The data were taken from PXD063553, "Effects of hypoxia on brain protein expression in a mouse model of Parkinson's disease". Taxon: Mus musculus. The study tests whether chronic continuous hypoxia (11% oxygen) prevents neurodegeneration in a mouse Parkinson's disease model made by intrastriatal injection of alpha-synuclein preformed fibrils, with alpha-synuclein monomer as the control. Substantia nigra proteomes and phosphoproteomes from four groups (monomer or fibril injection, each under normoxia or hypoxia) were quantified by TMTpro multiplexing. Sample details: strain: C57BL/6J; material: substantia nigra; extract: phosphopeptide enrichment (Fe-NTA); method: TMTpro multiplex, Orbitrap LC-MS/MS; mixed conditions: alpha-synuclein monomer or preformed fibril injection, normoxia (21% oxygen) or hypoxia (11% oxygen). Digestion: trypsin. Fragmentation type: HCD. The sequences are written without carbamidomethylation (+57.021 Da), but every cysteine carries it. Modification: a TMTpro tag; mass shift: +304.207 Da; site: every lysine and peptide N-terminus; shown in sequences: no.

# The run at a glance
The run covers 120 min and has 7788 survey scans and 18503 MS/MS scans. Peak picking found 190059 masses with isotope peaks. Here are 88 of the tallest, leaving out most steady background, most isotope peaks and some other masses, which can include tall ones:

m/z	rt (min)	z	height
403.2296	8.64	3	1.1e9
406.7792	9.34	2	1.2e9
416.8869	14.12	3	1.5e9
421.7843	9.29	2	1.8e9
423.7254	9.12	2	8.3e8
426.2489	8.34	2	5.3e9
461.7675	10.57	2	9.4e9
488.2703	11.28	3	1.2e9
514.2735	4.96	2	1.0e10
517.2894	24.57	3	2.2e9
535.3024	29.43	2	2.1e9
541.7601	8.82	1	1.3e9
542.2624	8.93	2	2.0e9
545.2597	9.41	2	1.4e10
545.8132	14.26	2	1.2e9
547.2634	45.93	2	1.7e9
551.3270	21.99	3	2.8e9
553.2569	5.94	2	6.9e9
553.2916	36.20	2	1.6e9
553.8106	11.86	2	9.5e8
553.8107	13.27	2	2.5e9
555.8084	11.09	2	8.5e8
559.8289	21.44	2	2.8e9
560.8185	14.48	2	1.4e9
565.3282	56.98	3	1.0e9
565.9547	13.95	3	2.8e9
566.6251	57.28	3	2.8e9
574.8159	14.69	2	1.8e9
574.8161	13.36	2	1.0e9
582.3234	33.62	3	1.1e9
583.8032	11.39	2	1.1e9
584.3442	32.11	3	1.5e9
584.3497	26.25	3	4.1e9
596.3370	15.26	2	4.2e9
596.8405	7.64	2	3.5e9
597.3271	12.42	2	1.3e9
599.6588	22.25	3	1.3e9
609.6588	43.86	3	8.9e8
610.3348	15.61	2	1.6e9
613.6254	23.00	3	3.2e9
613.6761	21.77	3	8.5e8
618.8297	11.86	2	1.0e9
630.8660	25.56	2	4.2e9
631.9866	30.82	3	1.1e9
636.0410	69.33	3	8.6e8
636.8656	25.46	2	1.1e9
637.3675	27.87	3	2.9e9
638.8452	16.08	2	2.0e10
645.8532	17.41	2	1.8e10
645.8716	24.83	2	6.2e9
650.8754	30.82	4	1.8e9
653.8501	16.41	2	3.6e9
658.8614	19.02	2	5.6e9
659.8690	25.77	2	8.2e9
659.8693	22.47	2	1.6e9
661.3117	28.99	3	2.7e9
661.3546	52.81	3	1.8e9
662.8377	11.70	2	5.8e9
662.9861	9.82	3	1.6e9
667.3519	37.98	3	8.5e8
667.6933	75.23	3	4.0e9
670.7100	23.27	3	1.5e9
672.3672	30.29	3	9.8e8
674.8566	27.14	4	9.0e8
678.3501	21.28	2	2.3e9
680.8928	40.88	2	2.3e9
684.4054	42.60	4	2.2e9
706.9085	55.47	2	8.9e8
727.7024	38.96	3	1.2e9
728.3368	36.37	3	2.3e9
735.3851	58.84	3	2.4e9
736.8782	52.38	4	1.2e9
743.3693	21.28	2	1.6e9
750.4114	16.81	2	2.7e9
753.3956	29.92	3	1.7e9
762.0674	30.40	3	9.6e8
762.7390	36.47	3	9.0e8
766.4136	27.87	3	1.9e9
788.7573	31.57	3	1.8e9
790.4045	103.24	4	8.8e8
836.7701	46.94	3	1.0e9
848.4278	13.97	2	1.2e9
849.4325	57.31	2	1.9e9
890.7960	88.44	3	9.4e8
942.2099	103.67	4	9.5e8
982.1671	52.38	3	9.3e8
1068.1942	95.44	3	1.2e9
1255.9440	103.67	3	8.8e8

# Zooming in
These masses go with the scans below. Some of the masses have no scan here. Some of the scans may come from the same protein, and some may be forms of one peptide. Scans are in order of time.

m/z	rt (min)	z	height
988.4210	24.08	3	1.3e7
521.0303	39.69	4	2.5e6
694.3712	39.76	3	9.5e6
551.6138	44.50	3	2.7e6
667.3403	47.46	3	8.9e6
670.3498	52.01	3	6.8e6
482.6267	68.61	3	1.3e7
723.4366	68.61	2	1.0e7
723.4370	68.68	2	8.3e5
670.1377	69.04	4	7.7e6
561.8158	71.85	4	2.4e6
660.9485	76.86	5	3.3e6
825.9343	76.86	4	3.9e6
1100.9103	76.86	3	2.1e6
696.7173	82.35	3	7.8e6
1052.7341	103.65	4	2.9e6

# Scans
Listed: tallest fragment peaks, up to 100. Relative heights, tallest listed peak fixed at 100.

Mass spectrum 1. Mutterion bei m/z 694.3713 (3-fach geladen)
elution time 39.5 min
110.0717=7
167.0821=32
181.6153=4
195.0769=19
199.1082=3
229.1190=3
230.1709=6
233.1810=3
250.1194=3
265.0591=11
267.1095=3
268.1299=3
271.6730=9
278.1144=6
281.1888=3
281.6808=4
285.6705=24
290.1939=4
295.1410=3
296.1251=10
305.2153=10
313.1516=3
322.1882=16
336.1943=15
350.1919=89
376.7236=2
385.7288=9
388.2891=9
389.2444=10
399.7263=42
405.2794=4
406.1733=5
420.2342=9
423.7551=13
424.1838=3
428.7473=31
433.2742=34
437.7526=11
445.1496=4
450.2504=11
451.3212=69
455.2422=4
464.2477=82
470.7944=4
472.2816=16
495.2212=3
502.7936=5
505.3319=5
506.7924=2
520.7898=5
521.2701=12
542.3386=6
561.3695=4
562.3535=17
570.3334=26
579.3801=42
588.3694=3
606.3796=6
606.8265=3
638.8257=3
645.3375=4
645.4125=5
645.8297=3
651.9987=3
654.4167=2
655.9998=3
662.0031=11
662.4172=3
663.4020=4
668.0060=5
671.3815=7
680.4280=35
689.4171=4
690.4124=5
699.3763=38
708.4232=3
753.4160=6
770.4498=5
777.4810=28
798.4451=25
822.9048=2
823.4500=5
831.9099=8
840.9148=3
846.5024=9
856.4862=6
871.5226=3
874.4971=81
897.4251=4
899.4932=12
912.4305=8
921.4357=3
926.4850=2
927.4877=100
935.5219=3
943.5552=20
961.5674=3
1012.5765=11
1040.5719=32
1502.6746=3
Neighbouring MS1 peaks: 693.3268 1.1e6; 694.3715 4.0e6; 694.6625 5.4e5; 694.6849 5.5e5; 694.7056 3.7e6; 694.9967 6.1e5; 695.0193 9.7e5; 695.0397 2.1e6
Peak annotations: 451.32: y1+, 579.38: y2+, 290.19: y2++, 680.43: y3+, 777.48: y4+, 389.24: y4++, 521.27: y6++, 433.27: b1+, 570.33: b2+, 285.67: b2++, 699.38: b3+, 350.19: b3++, 798.45: b4+, 399.73: b4++, 927.49: b5+, 464.25: b5++, 1040.57: b6+, 520.79: b6++, 561.37: y2-H2O+, 562.35: y2-NH3+, 281.68: y2-NH3++, 662.42: y3-H2O+, 663.40: y3-NH3+, 846.50: y5-H3PO4+, 423.76: y5-H3PO4++, 943.56: y6-H3PO4+, 472.28: y6-H3PO4++, 455.24: b5-H2O++, 405.28: a1+, 542.34: a2+, 671.38: a3+, 770.45: a4+, 899.49: a5+, 1012.58: a6+, 199.11: int PT, 229.12: int EV, 265.06: int PS[Phospho], 267.11: int HE, 495.22: int HEVE, 110.07: imm. H, 305.22: intact tag
First choice: QHEVEIPS[Phospho]PTQK, high, 99%

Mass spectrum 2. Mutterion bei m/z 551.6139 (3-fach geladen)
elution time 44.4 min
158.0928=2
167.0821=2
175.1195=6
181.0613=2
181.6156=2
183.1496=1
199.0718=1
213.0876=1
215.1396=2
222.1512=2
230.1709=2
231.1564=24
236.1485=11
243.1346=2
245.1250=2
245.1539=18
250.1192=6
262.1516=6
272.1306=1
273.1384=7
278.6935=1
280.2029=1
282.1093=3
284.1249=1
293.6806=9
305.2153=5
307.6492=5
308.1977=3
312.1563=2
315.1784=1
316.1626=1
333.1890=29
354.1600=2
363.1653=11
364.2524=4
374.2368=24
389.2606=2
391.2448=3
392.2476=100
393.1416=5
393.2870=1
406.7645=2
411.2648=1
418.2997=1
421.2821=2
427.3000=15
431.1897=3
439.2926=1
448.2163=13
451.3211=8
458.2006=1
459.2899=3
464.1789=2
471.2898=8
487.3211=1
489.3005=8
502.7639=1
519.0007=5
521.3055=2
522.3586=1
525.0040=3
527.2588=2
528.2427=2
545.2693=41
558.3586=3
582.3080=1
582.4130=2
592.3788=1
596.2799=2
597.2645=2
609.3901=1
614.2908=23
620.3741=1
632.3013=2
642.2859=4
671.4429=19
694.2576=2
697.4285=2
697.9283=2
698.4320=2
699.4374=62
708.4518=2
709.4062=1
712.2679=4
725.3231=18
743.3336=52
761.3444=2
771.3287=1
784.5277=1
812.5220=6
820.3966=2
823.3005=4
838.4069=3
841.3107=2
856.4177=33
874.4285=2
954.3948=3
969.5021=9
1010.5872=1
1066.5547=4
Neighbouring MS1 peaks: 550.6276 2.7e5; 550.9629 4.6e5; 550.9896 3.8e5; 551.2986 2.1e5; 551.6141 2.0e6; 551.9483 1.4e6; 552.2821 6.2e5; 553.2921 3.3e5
Peak annotations: 175.12: y1+, 262.15: y2+, 333.19: y3+, 448.22: y4+, 545.27: y5+, 273.14: y5++, 712.27: y6+, 841.31: y7+, 954.39: y8+, 392.25: b1+, 489.30: b2+, 699.44: b4+, 812.52: b5+, 158.09: y1-NH3+, 245.13: y2-NH3+, 315.18: y3-H2O+, 316.16: y3-NH3+, 431.19: y4-NH3+, 527.26: y5-H2O+, 528.24: y5-NH3+, 614.29: y6-H3PO4+, 694.26: y6-H2O+, 307.65: y6-H3PO4++, 743.33: y7-H3PO4+, 823.30: y7-H2O+, 856.42: y8-H3PO4+, 969.50: y9-H3PO4+, 1066.55: y10-H3PO4+, 582.31: y11-H3PO4++, 471.29: b2-H2O+, 1010.59: b7-H3PO4+, 364.25: a1+, 558.36: a3+, 671.44: a4+, 784.53: a5+, 213.09: int PD, 215.14: int LE-CO, 243.13: int LE, 284.12: int PDA, 308.20: int PPL, 421.28: int PPLL, 305.22: intact tag
First choice: SPPLLES[Phospho]PDASR, high, 99%

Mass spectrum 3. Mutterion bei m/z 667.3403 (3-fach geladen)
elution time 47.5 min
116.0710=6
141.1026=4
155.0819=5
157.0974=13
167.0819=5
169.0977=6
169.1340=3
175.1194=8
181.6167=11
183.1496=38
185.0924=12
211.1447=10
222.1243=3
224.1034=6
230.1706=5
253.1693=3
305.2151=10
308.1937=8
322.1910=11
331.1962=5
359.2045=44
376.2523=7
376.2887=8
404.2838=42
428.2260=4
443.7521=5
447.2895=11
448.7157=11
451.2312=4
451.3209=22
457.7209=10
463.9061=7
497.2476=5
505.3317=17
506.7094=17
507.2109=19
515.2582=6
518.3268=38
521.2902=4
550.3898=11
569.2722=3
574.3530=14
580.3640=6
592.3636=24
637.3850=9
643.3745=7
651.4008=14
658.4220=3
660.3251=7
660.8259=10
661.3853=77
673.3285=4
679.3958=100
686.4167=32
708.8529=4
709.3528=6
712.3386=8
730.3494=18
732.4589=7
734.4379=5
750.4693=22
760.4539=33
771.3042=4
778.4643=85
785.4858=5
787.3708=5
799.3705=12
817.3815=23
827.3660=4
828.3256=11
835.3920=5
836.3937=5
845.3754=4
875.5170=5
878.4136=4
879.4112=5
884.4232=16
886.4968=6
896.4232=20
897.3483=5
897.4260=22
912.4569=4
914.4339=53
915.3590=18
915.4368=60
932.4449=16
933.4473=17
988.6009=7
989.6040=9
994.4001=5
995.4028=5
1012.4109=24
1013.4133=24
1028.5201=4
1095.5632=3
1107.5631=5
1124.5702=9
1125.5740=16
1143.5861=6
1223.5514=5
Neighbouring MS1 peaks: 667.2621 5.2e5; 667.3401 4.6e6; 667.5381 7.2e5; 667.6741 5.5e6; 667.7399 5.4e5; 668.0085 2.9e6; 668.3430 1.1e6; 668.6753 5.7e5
Peak annotations: 175.12: y1+, 359.20: y3+, 771.30: y7+, 828.33: y8+, 915.36: y9+, 1012.41: y10+, 506.71: y10++, 404.28: b1+, 505.33: b2+, 592.36: b3+, 679.40: b4+, 778.46: b5+, 875.52: b6+, 988.60: b7+, 428.23: y4-H3PO4+, 515.26: y5-H3PO4+, 673.33: y7-H3PO4+, 730.35: y8-H3PO4+, 817.38: y9-H3PO4+, 897.35: y9-H2O+, 914.43: y10-H3PO4+, 994.40: y10-H2O+, 457.72: y10-H3PO4++, 1124.57: y12-H3PO4+, 574.35: b3-H2O+, 661.39: b4-H2O+, 760.45: b5-H2O+, 376.29: a1+, 651.40: a4+, 750.47: a5+, 157.10: int PS-CO, 167.08: int PS-H2O, 183.15: int PL-CO, 185.09: int PS, 211.14: int PL, 305.22: intact tag, 507.21: y10++ 13C, 915.44: y10-H3PO4+ 13C, 995.40: y10-H2O+ 13C, 1013.41: y10+ 13C
First choice: VTSSVPLPSGGTSS[Phospho]PSR, fairly high, 90% or VTSSVPLPSGGTS[Phospho]SPSR, very low, 10%

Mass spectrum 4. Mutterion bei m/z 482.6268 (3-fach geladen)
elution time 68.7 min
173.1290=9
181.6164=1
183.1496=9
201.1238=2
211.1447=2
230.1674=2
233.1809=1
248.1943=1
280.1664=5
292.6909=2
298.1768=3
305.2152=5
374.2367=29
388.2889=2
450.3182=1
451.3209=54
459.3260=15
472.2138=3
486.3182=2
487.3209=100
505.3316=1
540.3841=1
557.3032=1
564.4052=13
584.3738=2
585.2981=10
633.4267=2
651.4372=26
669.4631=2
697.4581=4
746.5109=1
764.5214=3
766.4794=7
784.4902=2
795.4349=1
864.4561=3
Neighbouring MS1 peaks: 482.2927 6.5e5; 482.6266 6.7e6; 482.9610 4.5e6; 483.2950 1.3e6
Peak annotations: 451.32: y1+, 564.41: y2+, 651.44: y3+, 764.52: y4+, 472.21: b1+, 585.30: b2+, 795.43: b4+, 633.43: y3-H2O+, 746.51: y4-H2O+, 487.32: b2-H3PO4+, 584.37: b3-H3PO4+, 697.46: b4-H3PO4+, 784.49: b5-H3PO4+, 864.46: b5-H2O+, 557.30: a2+, 173.13: int LS-CO, 183.15: int IP-CO, 201.12: int LS, 211.14: int IP, 280.17: int PLS-H2O, 298.18: int PLS, 305.22: intact tag
First choice: S[Phospho]IPLSIK, high, 99%

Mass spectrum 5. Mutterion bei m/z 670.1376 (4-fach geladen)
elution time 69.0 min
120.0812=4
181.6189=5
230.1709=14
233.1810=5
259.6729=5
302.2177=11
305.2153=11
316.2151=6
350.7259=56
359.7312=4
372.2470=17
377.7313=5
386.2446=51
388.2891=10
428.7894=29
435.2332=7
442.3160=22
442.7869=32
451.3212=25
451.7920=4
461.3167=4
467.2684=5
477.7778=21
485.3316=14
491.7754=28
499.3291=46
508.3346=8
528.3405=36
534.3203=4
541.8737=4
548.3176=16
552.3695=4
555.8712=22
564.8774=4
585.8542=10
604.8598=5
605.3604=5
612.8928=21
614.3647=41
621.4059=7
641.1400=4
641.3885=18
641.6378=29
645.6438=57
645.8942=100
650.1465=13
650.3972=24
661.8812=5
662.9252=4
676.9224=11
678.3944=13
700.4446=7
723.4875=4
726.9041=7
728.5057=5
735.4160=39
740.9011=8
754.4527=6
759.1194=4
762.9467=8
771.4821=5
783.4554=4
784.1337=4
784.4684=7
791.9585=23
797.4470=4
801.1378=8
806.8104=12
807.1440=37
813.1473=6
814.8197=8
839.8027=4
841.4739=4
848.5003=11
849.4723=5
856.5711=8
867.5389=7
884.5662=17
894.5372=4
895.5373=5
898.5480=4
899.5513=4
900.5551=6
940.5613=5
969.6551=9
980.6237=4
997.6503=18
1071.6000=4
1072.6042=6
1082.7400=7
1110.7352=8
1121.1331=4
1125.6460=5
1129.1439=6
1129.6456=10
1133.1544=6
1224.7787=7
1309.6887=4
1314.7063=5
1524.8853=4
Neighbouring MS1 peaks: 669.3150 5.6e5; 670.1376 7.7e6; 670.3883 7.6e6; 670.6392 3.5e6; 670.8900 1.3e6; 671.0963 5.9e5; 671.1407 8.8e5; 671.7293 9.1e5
Peak annotations: 451.32: y1+, 442.32: y2++, 528.34: y4++, 585.85: y5++, 614.36: y6++, 678.39: y7++, 735.42: y8++, 791.96: y9++, 848.50: y10++, 940.56: y12++, 461.32: b1+, 259.67: b2++, 316.22: b3++, 435.23: b5++, 491.78: b6++, 548.32: b7++, 604.86: b8++, 661.88: b9++, 605.36: y6-H2O++, 726.90: y8-NH3++, 1071.60: y14-H2O++, 700.44: b4-H3PO4+, 350.73: b4-H3PO4++, 771.48: b5-H3PO4+, 386.24: b5-H3PO4++, 884.57: b6-H3PO4+, 442.79: b6-H3PO4++, 997.65: b7-H3PO4+, 499.33: b7-H3PO4++, 1110.74: b8-H3PO4+, 555.87: b8-H3PO4++, 1224.78: b9-H3PO4+, 612.89: b9-H3PO4++, 676.92: b10-H3PO4++, 1524.89: b12-H3PO4+, 762.95: b12-H3PO4++, 645.64: p-H3PO4++++, 305.22: intact tag, 645.89: p-H3PO4++++ 13C
First choice: RGIS[Phospho]ALLLNQGN[Deamidated]GDKK, fairly high, 90%

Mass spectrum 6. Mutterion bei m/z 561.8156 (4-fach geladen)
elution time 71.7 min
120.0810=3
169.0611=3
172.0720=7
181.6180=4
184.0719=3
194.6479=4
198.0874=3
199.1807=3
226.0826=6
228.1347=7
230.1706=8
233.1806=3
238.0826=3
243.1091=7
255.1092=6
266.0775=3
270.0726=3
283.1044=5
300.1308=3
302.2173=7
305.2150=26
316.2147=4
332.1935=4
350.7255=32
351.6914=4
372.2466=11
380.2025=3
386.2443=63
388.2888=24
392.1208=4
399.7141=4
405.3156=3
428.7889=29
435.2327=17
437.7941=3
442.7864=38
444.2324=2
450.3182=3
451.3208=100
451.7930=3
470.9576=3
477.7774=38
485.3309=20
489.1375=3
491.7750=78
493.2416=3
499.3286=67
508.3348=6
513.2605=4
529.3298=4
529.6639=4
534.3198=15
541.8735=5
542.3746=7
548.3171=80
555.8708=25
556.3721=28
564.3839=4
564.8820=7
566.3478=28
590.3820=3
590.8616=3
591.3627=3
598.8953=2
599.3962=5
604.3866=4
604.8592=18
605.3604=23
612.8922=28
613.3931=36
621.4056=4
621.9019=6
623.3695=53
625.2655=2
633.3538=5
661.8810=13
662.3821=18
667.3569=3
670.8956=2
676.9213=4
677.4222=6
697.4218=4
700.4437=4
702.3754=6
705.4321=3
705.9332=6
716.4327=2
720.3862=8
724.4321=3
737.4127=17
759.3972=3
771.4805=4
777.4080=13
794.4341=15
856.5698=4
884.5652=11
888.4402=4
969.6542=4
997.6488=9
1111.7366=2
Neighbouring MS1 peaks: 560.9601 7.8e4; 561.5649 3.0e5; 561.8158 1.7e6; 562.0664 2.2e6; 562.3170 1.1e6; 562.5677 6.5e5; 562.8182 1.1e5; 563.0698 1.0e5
Relative to scan 5, the neutral mass is about 433.29 Da lighter. Shared peaks include scan 5's b3++, b5++, b6++, b7++, b8++, b9++ and y1+.
Peak annotations: 451.32: y1+, 566.35: y2+, 623.37: y3+, 737.41: y4+, 794.43: y5+, 316.21: b3++, 399.71: b4++, 435.23: b5++, 491.78: b6++, 548.32: b7++, 604.86: b8++, 661.88: b9++, 605.36: y3-H2O+, 720.39: y4-NH3+, 777.41: y5-NH3+, 700.44: b4-H3PO4+, 350.73: b4-H3PO4++, 771.48: b5-H3PO4+, 386.24: b5-H3PO4++, 884.57: b6-H3PO4+, 442.79: b6-H3PO4++, 997.65: b7-H3PO4+, 499.33: b7-H3PO4++, 555.87: b8-H3PO4++, 612.89: b9-H3PO4++, 676.92: b10-H3PO4++, 705.43: b11-H3PO4++, 172.07: int GN, 228.13: int LN, 243.11: int NQ, 300.13: int NQG, 305.22: intact tag, 556.37: b8-H3PO4++ 13C, 613.39: b9-H3PO4++ 13C, 662.38: b9++ 13C, 677.42: b10-H3PO4++ 13C
First choice: RGIS[Phospho]ALLLNQGNGDK, high, 99%

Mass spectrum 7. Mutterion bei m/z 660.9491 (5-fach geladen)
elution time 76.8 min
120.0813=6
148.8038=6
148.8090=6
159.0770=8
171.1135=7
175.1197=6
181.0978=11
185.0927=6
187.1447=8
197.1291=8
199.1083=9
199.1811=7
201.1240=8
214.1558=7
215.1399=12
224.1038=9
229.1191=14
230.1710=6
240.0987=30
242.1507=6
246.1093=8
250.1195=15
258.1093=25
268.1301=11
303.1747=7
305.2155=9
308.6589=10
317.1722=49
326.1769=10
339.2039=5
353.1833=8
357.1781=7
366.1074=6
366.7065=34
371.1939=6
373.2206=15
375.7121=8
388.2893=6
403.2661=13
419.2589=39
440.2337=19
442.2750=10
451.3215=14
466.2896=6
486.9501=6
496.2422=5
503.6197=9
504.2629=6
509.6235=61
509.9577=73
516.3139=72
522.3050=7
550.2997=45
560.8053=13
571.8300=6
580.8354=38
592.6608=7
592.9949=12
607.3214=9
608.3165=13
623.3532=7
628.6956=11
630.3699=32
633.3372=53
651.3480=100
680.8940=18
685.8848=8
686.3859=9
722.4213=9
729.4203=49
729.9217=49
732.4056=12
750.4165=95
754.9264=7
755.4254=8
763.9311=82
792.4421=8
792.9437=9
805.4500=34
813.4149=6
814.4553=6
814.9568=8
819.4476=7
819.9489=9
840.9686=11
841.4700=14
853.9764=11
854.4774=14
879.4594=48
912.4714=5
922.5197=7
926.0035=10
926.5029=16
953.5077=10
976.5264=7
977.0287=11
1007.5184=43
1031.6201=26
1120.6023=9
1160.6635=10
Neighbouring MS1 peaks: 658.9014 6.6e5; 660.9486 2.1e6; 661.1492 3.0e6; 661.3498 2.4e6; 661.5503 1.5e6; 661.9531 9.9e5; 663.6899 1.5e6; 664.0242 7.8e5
Peak annotations: 175.12: y1+, 373.22: y3+, 403.27: y4++, 1031.62: y6+, 516.31: y6++, 1160.66: y7+, 580.84: y7++, 630.37: y8++, 680.89: y9++, 729.42: y10++, 608.32: y13+++, 419.26: b1+, 550.30: b2+, 651.35: b3+, 750.42: b4+, 879.46: b5+, 1007.52: b6+, 1120.60: b7+, 571.83: y7-H2O++, 763.93: y11-H3PO4++, 814.46: y12-H3PO4++, 633.34: b3-H2O+, 732.41: b4-H2O+, 522.31: a2+, 623.35: a3+, 722.42: a4+, 159.08: int TG, 171.11: int PT-CO, 181.10: int PT-H2O, 185.09: int SP, 187.14: int LT-CO, 197.13: int LT-H2O, 199.11: int PT, 201.12: int TV, 214.16: int QL-CO, 215.14: int LT, 229.12: int VE, 240.10: int EQ-H2O, 242.15: int QL, 246.11: int TGS, 258.11: int EQ, 353.18: int EQL-H2O, 357.18: int VEQ, 366.11: int PTS[Phospho], 371.19: int EQL, 305.22: intact tag, 729.92: y10++ 13C, 814.96: y12-H3PO4++ 13C
First choice: NMTVEQLLTGSPTS[Phospho]PTVEPEKPTR, fairly high, 95%

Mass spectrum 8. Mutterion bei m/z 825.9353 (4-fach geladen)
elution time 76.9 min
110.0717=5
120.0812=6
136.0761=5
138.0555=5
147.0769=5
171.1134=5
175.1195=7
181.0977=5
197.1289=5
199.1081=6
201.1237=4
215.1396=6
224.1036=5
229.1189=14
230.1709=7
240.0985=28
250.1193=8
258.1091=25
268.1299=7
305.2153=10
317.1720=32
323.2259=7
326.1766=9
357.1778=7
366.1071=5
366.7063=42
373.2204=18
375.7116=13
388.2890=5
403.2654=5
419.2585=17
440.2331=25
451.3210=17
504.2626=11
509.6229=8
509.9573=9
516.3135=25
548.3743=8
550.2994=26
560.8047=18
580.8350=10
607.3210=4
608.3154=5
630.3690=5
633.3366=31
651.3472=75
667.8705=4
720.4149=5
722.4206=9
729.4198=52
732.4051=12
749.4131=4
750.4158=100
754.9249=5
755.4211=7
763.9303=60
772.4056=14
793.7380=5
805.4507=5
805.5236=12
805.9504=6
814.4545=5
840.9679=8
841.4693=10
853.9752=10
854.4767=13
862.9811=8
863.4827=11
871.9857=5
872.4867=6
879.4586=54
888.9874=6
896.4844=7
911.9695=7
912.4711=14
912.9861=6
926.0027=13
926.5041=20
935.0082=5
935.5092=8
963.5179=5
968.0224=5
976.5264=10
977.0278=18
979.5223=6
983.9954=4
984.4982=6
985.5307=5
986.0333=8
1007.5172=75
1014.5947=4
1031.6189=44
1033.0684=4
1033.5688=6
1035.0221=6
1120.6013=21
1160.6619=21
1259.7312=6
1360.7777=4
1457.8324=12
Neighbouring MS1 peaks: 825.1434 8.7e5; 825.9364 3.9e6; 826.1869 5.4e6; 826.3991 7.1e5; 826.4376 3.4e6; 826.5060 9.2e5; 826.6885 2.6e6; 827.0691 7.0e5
Same neutral mass as scan 7, at another charge and at about the same time. The peaks in common include that scan's y4++, y6+, y6++, y7+, y7++, y8++, y10++ and y13+++.
Peak annotations: 175.12: y1+, 373.22: y3+, 805.52: y4+, 403.27: y4++, 1031.62: y6+, 516.31: y6++, 1160.66: y7+, 580.84: y7++, 1259.73: y8+, 630.37: y8++, 1360.78: y9+, 1457.83: y10+, 729.42: y10++, 911.97: y13++, 608.32: y13+++, 984.00: y15++, 419.26: b1+, 550.30: b2+, 651.35: b3+, 750.42: b4+, 879.46: b5+, 1007.52: b6+, 1120.60: b7+, 1014.59: y6-NH3+, 720.41: y10-H2O++, 763.93: y11-H3PO4++, 814.45: y12-H3PO4++, 862.98: y13-H3PO4++, 935.01: y15-H3PO4++, 985.53: y16-H3PO4++, 633.34: b3-H2O+, 732.41: b4-H2O+, 722.42: a4+, 979.52: a6+, 171.11: int PT-CO, 181.10: int PT-H2O, 197.13: int LT-H2O, 199.11: int PT, 201.12: int TV, 215.14: int LT, 229.12: int VE, 240.10: int EQ-H2O, 258.11: int EQ, 357.18: int VEQ, 366.11: int PTS[Phospho], 305.22: intact tag, 863.48: y13-H3PO4++ 13C, 912.47: y13++ 13C, 935.51: y15-H3PO4++ 13C, 984.50: y15++ 13C, 986.03: y16-H3PO4++ 13C
First choice: NMTVEQLLTGSPTS[Phospho]PTVEPEKPTR, high, 98%

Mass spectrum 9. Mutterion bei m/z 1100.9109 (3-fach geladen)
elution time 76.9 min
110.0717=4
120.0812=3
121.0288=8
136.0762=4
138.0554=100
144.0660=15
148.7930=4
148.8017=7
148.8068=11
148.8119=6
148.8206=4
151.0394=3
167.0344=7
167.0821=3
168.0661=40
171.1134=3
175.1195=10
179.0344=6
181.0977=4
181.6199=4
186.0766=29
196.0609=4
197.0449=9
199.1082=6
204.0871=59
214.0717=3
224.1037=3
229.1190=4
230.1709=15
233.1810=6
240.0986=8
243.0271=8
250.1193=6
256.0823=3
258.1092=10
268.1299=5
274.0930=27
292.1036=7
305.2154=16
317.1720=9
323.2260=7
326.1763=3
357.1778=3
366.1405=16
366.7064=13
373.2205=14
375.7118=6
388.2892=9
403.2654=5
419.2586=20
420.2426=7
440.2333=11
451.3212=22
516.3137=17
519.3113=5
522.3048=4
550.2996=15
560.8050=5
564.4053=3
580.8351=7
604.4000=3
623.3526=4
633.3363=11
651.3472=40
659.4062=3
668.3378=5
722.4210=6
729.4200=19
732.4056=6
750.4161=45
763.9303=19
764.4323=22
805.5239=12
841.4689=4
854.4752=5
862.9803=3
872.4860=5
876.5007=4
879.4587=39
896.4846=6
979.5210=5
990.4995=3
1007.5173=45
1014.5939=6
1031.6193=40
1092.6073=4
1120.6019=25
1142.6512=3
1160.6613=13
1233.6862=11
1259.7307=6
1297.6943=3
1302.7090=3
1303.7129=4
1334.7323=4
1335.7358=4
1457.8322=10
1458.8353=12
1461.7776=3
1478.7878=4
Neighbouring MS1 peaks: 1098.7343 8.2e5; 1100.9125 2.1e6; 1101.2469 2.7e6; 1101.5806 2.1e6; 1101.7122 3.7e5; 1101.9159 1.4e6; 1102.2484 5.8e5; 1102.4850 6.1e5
Same neutral mass as scan 8, at another charge and at about the same time. The peaks in common include that scan's y4++, y6+, y6++, y7+, y7++, y8+, y10+ and y10++.
Peak annotations: 175.12: y1+, 373.22: y3+, 805.52: y4+, 403.27: y4++, 1031.62: y6+, 516.31: y6++, 1160.66: y7+, 580.84: y7++, 1259.73: y8+, 1457.83: y10+, 729.42: y10++, 419.26: b1+, 550.30: b2+, 651.35: b3+, 750.42: b4+, 879.46: b5+, 1007.52: b6+, 1120.60: b7+, 1233.69: b8+, 1334.73: b9+, 1478.79: b11+, 1014.59: y6-NH3+, 1142.65: y7-H2O+, 763.93: y11-H3PO4++, 862.98: y13-H3PO4++, 633.34: b3-H2O+, 732.41: b4-H2O+, 990.50: b6-NH3+, 522.30: a2+, 623.35: a3+, 722.42: a4+, 979.52: a6+, 1092.61: a7+, 171.11: int PT-CO, 181.10: int PT-H2O, 199.11: int PT, 229.12: int VE, 240.10: int EQ-H2O, 258.11: int EQ, 357.18: int VEQ, 659.41: int PEK, 305.22: intact tag, 764.43: y11-H3PO4++ 13C, 1335.74: b9+ 13C, 1458.84: y10+ 13C
First choice: NMTVEQLLTGSPTS[Phospho]PTVEPEKPTR, high, 98%

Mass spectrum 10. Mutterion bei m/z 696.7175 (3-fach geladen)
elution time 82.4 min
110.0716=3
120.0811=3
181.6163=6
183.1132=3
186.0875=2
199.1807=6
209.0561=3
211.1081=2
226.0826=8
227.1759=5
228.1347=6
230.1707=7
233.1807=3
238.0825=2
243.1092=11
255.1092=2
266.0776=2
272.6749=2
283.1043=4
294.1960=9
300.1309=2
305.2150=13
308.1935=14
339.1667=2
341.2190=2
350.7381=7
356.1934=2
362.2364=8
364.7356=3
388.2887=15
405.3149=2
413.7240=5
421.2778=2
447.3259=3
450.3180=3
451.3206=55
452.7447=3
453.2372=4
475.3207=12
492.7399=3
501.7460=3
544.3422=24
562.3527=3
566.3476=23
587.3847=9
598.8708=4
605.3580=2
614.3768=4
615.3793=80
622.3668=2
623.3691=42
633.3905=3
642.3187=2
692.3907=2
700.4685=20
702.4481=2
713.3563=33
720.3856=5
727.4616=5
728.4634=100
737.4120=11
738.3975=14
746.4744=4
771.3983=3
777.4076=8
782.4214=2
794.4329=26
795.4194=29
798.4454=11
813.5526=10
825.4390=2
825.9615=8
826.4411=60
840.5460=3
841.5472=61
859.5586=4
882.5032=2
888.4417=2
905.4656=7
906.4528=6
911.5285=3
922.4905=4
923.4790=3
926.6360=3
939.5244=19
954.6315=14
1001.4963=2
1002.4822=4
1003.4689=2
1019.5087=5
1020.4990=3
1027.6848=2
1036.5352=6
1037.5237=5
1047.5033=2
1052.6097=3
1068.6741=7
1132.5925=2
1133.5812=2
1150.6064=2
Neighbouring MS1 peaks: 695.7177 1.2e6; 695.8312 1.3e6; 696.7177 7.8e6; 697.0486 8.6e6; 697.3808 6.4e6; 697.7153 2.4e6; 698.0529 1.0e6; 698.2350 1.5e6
Compared with scan 6, the neutral mass is about 156.10 Da lighter. Shared peaks include that scan's y1+, y2+, y3+, y4+ and y5+.
Peak annotations: 451.32: y1+, 566.35: y2+, 623.37: y3+, 737.41: y4+, 794.43: y5+, 922.49: y6+, 1036.54: y7+, 362.24: b1+, 475.32: b2+, 642.32: b3+, 713.36: b4+, 826.44: b5+, 939.52: b6+, 1052.61: b7+, 605.36: y3-H2O+, 720.39: y4-NH3+, 777.41: y5-NH3+, 905.47: y6-NH3+, 452.74: y6-H2O++, 453.24: y6-NH3++, 1019.51: y7-NH3+, 1132.59: y8-NH3+, 544.34: b3-H3PO4+, 615.38: b4-H3PO4+, 728.46: b5-H3PO4+, 841.55: b6-H3PO4+, 954.63: b7-H3PO4+, 1068.67: b8-H3PO4+, 447.33: a2+, 798.45: a5+, 911.53: a6+, 186.09: int QG, 199.18: int LL-CO, 227.18: int LL, 228.13: int LN, 243.11: int NQ, 300.13: int NQG, 341.22: int LLN, 356.19: int LNQ, 305.22: intact tag
First choice: GIS[Phospho]ALLLNQGNGDK, high, 99%

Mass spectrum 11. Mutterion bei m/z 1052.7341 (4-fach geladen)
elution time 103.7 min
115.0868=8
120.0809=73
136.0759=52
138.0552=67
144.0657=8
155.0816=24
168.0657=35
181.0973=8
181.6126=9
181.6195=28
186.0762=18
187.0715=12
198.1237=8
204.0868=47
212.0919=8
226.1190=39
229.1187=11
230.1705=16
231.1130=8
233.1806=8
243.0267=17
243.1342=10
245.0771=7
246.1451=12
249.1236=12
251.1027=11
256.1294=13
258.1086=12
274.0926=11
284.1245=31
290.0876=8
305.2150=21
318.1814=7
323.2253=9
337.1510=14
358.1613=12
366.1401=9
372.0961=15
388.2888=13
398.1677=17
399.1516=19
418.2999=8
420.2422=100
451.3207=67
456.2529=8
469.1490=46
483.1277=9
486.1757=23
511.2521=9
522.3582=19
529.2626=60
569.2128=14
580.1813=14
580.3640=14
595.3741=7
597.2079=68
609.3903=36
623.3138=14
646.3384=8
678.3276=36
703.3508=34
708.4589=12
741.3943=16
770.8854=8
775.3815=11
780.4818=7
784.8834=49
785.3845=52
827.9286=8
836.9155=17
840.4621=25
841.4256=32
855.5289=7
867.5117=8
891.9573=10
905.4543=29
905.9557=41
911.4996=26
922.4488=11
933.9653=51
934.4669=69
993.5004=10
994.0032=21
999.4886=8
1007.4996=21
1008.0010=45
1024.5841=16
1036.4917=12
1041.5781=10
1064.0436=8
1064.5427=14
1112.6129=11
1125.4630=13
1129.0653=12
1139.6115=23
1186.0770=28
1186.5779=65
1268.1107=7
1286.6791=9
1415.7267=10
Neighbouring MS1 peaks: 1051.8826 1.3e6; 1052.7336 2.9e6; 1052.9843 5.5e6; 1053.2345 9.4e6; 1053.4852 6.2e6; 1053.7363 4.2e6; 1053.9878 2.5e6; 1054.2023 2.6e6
Peak annotations: 246.15: y2+, 529.26: y5+, 1125.46: y9+, 420.24: b1+, 646.34: b3+, 775.38: b4+, 703.35: b9++, 784.88: b10++, 841.43: b11++, 905.45: b12++, 933.97: b13++, 1007.50: b14++, 1064.04: b15++, 1186.08: b17++, 229.12: y2-NH3+, 358.16: y3-NH3+, 511.25: y5-H2O+, 284.12: int PGE, 318.18: int GFL, 398.17: int PGEN, 469.15: int PQY[Phospho], 597.21: int PQY[Phospho]Q, 120.08: imm. F, 136.08: imm. Y, 305.22: intact tag, 785.38: b10++ 13C, 905.96: b12++ 13C, 934.47: b13++ 13C, 1008.00: b14++ 13C, 1064.54: b15++ 13C, 1186.58: b17++ 13C
First choice: DPEERPTFEYLQGFLEDYFTATEPQY[Phospho]QPGENL, fairly high, 85% or DPEERPTFEYLQGFLEDY[Phospho]FTATEPQYQPGENL, very low, 5%
Another precursor seems to contribute: LCYVALDFEQEMATAASSSSLEK (3+, m/z 1053.54): 451.32: y1+, 580.36: y2+, 741.39: b3+, 780.48: y4+, 840.46: b4+, 867.51: y5+, 911.50: b5+, 1024.58: b6+, 1041.58: y7+, 1112.61: y8+, 1139.61: b7+, 1286.68: b8+, 1415.73: b9+

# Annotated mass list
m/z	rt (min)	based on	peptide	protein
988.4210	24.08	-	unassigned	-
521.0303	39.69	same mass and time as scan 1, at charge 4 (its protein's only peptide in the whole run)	QHEVEIPS[Phospho]PTQK	Pde4d (rests on one peptide)
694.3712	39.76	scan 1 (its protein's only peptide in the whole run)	QHEVEIPS[Phospho]PTQK	Pde4d (rests on one peptide)
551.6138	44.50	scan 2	SPPLLES[Phospho]PDASR	Snx17
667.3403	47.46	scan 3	VTSSVPLPSGGTSS[Phospho]PSR (site uncertain)	Snx17
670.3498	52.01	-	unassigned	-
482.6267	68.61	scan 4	S[Phospho]IPLSIK	Ube2o
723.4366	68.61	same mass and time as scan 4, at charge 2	S[Phospho]IPLSIK	Ube2o
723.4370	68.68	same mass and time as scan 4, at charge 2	S[Phospho]IPLSIK	Ube2o
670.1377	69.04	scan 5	RGIS[Phospho]ALLLNQGN[Deamidated]GDKK	Slc8a2
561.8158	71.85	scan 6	RGIS[Phospho]ALLLNQGNGDK	Slc8a2
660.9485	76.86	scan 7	NMTVEQLLTGSPTS[Phospho]PTVEPEKPTR	Ube2o
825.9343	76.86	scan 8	NMTVEQLLTGSPTS[Phospho]PTVEPEKPTR	Ube2o
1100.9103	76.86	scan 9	NMTVEQLLTGSPTS[Phospho]PTVEPEKPTR	Ube2o
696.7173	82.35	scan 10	GIS[Phospho]ALLLNQGNGDK	Slc8a2
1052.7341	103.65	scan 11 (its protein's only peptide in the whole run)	DPEERPTFEYLQGFLEDYFTATEPQY[Phospho]QPGENL (site uncertain)	Fyn (rests on one peptide)

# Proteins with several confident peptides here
- Scans 2 and 3: 2 peptides of Sorting nexin-17 (Snx17, Q8BVL3). These scans cover residues 323-339 and 415-426 of its 470 residues.
- Scans 4, 7, 8 and 9: 2 peptides of (E3-independent) E2 ubiquitin-conjugating enzyme UBE2O (Ube2o, Q6ZPJ3). These scans cover residues 510-516 and 823-846 of its 1288 residues.
- Scans 5, 6 and 10: 3 peptides of Sodium/calcium exchanger 2 (Slc8a2, Q8K596). These scans cover residues 619-634 of its 921 residues.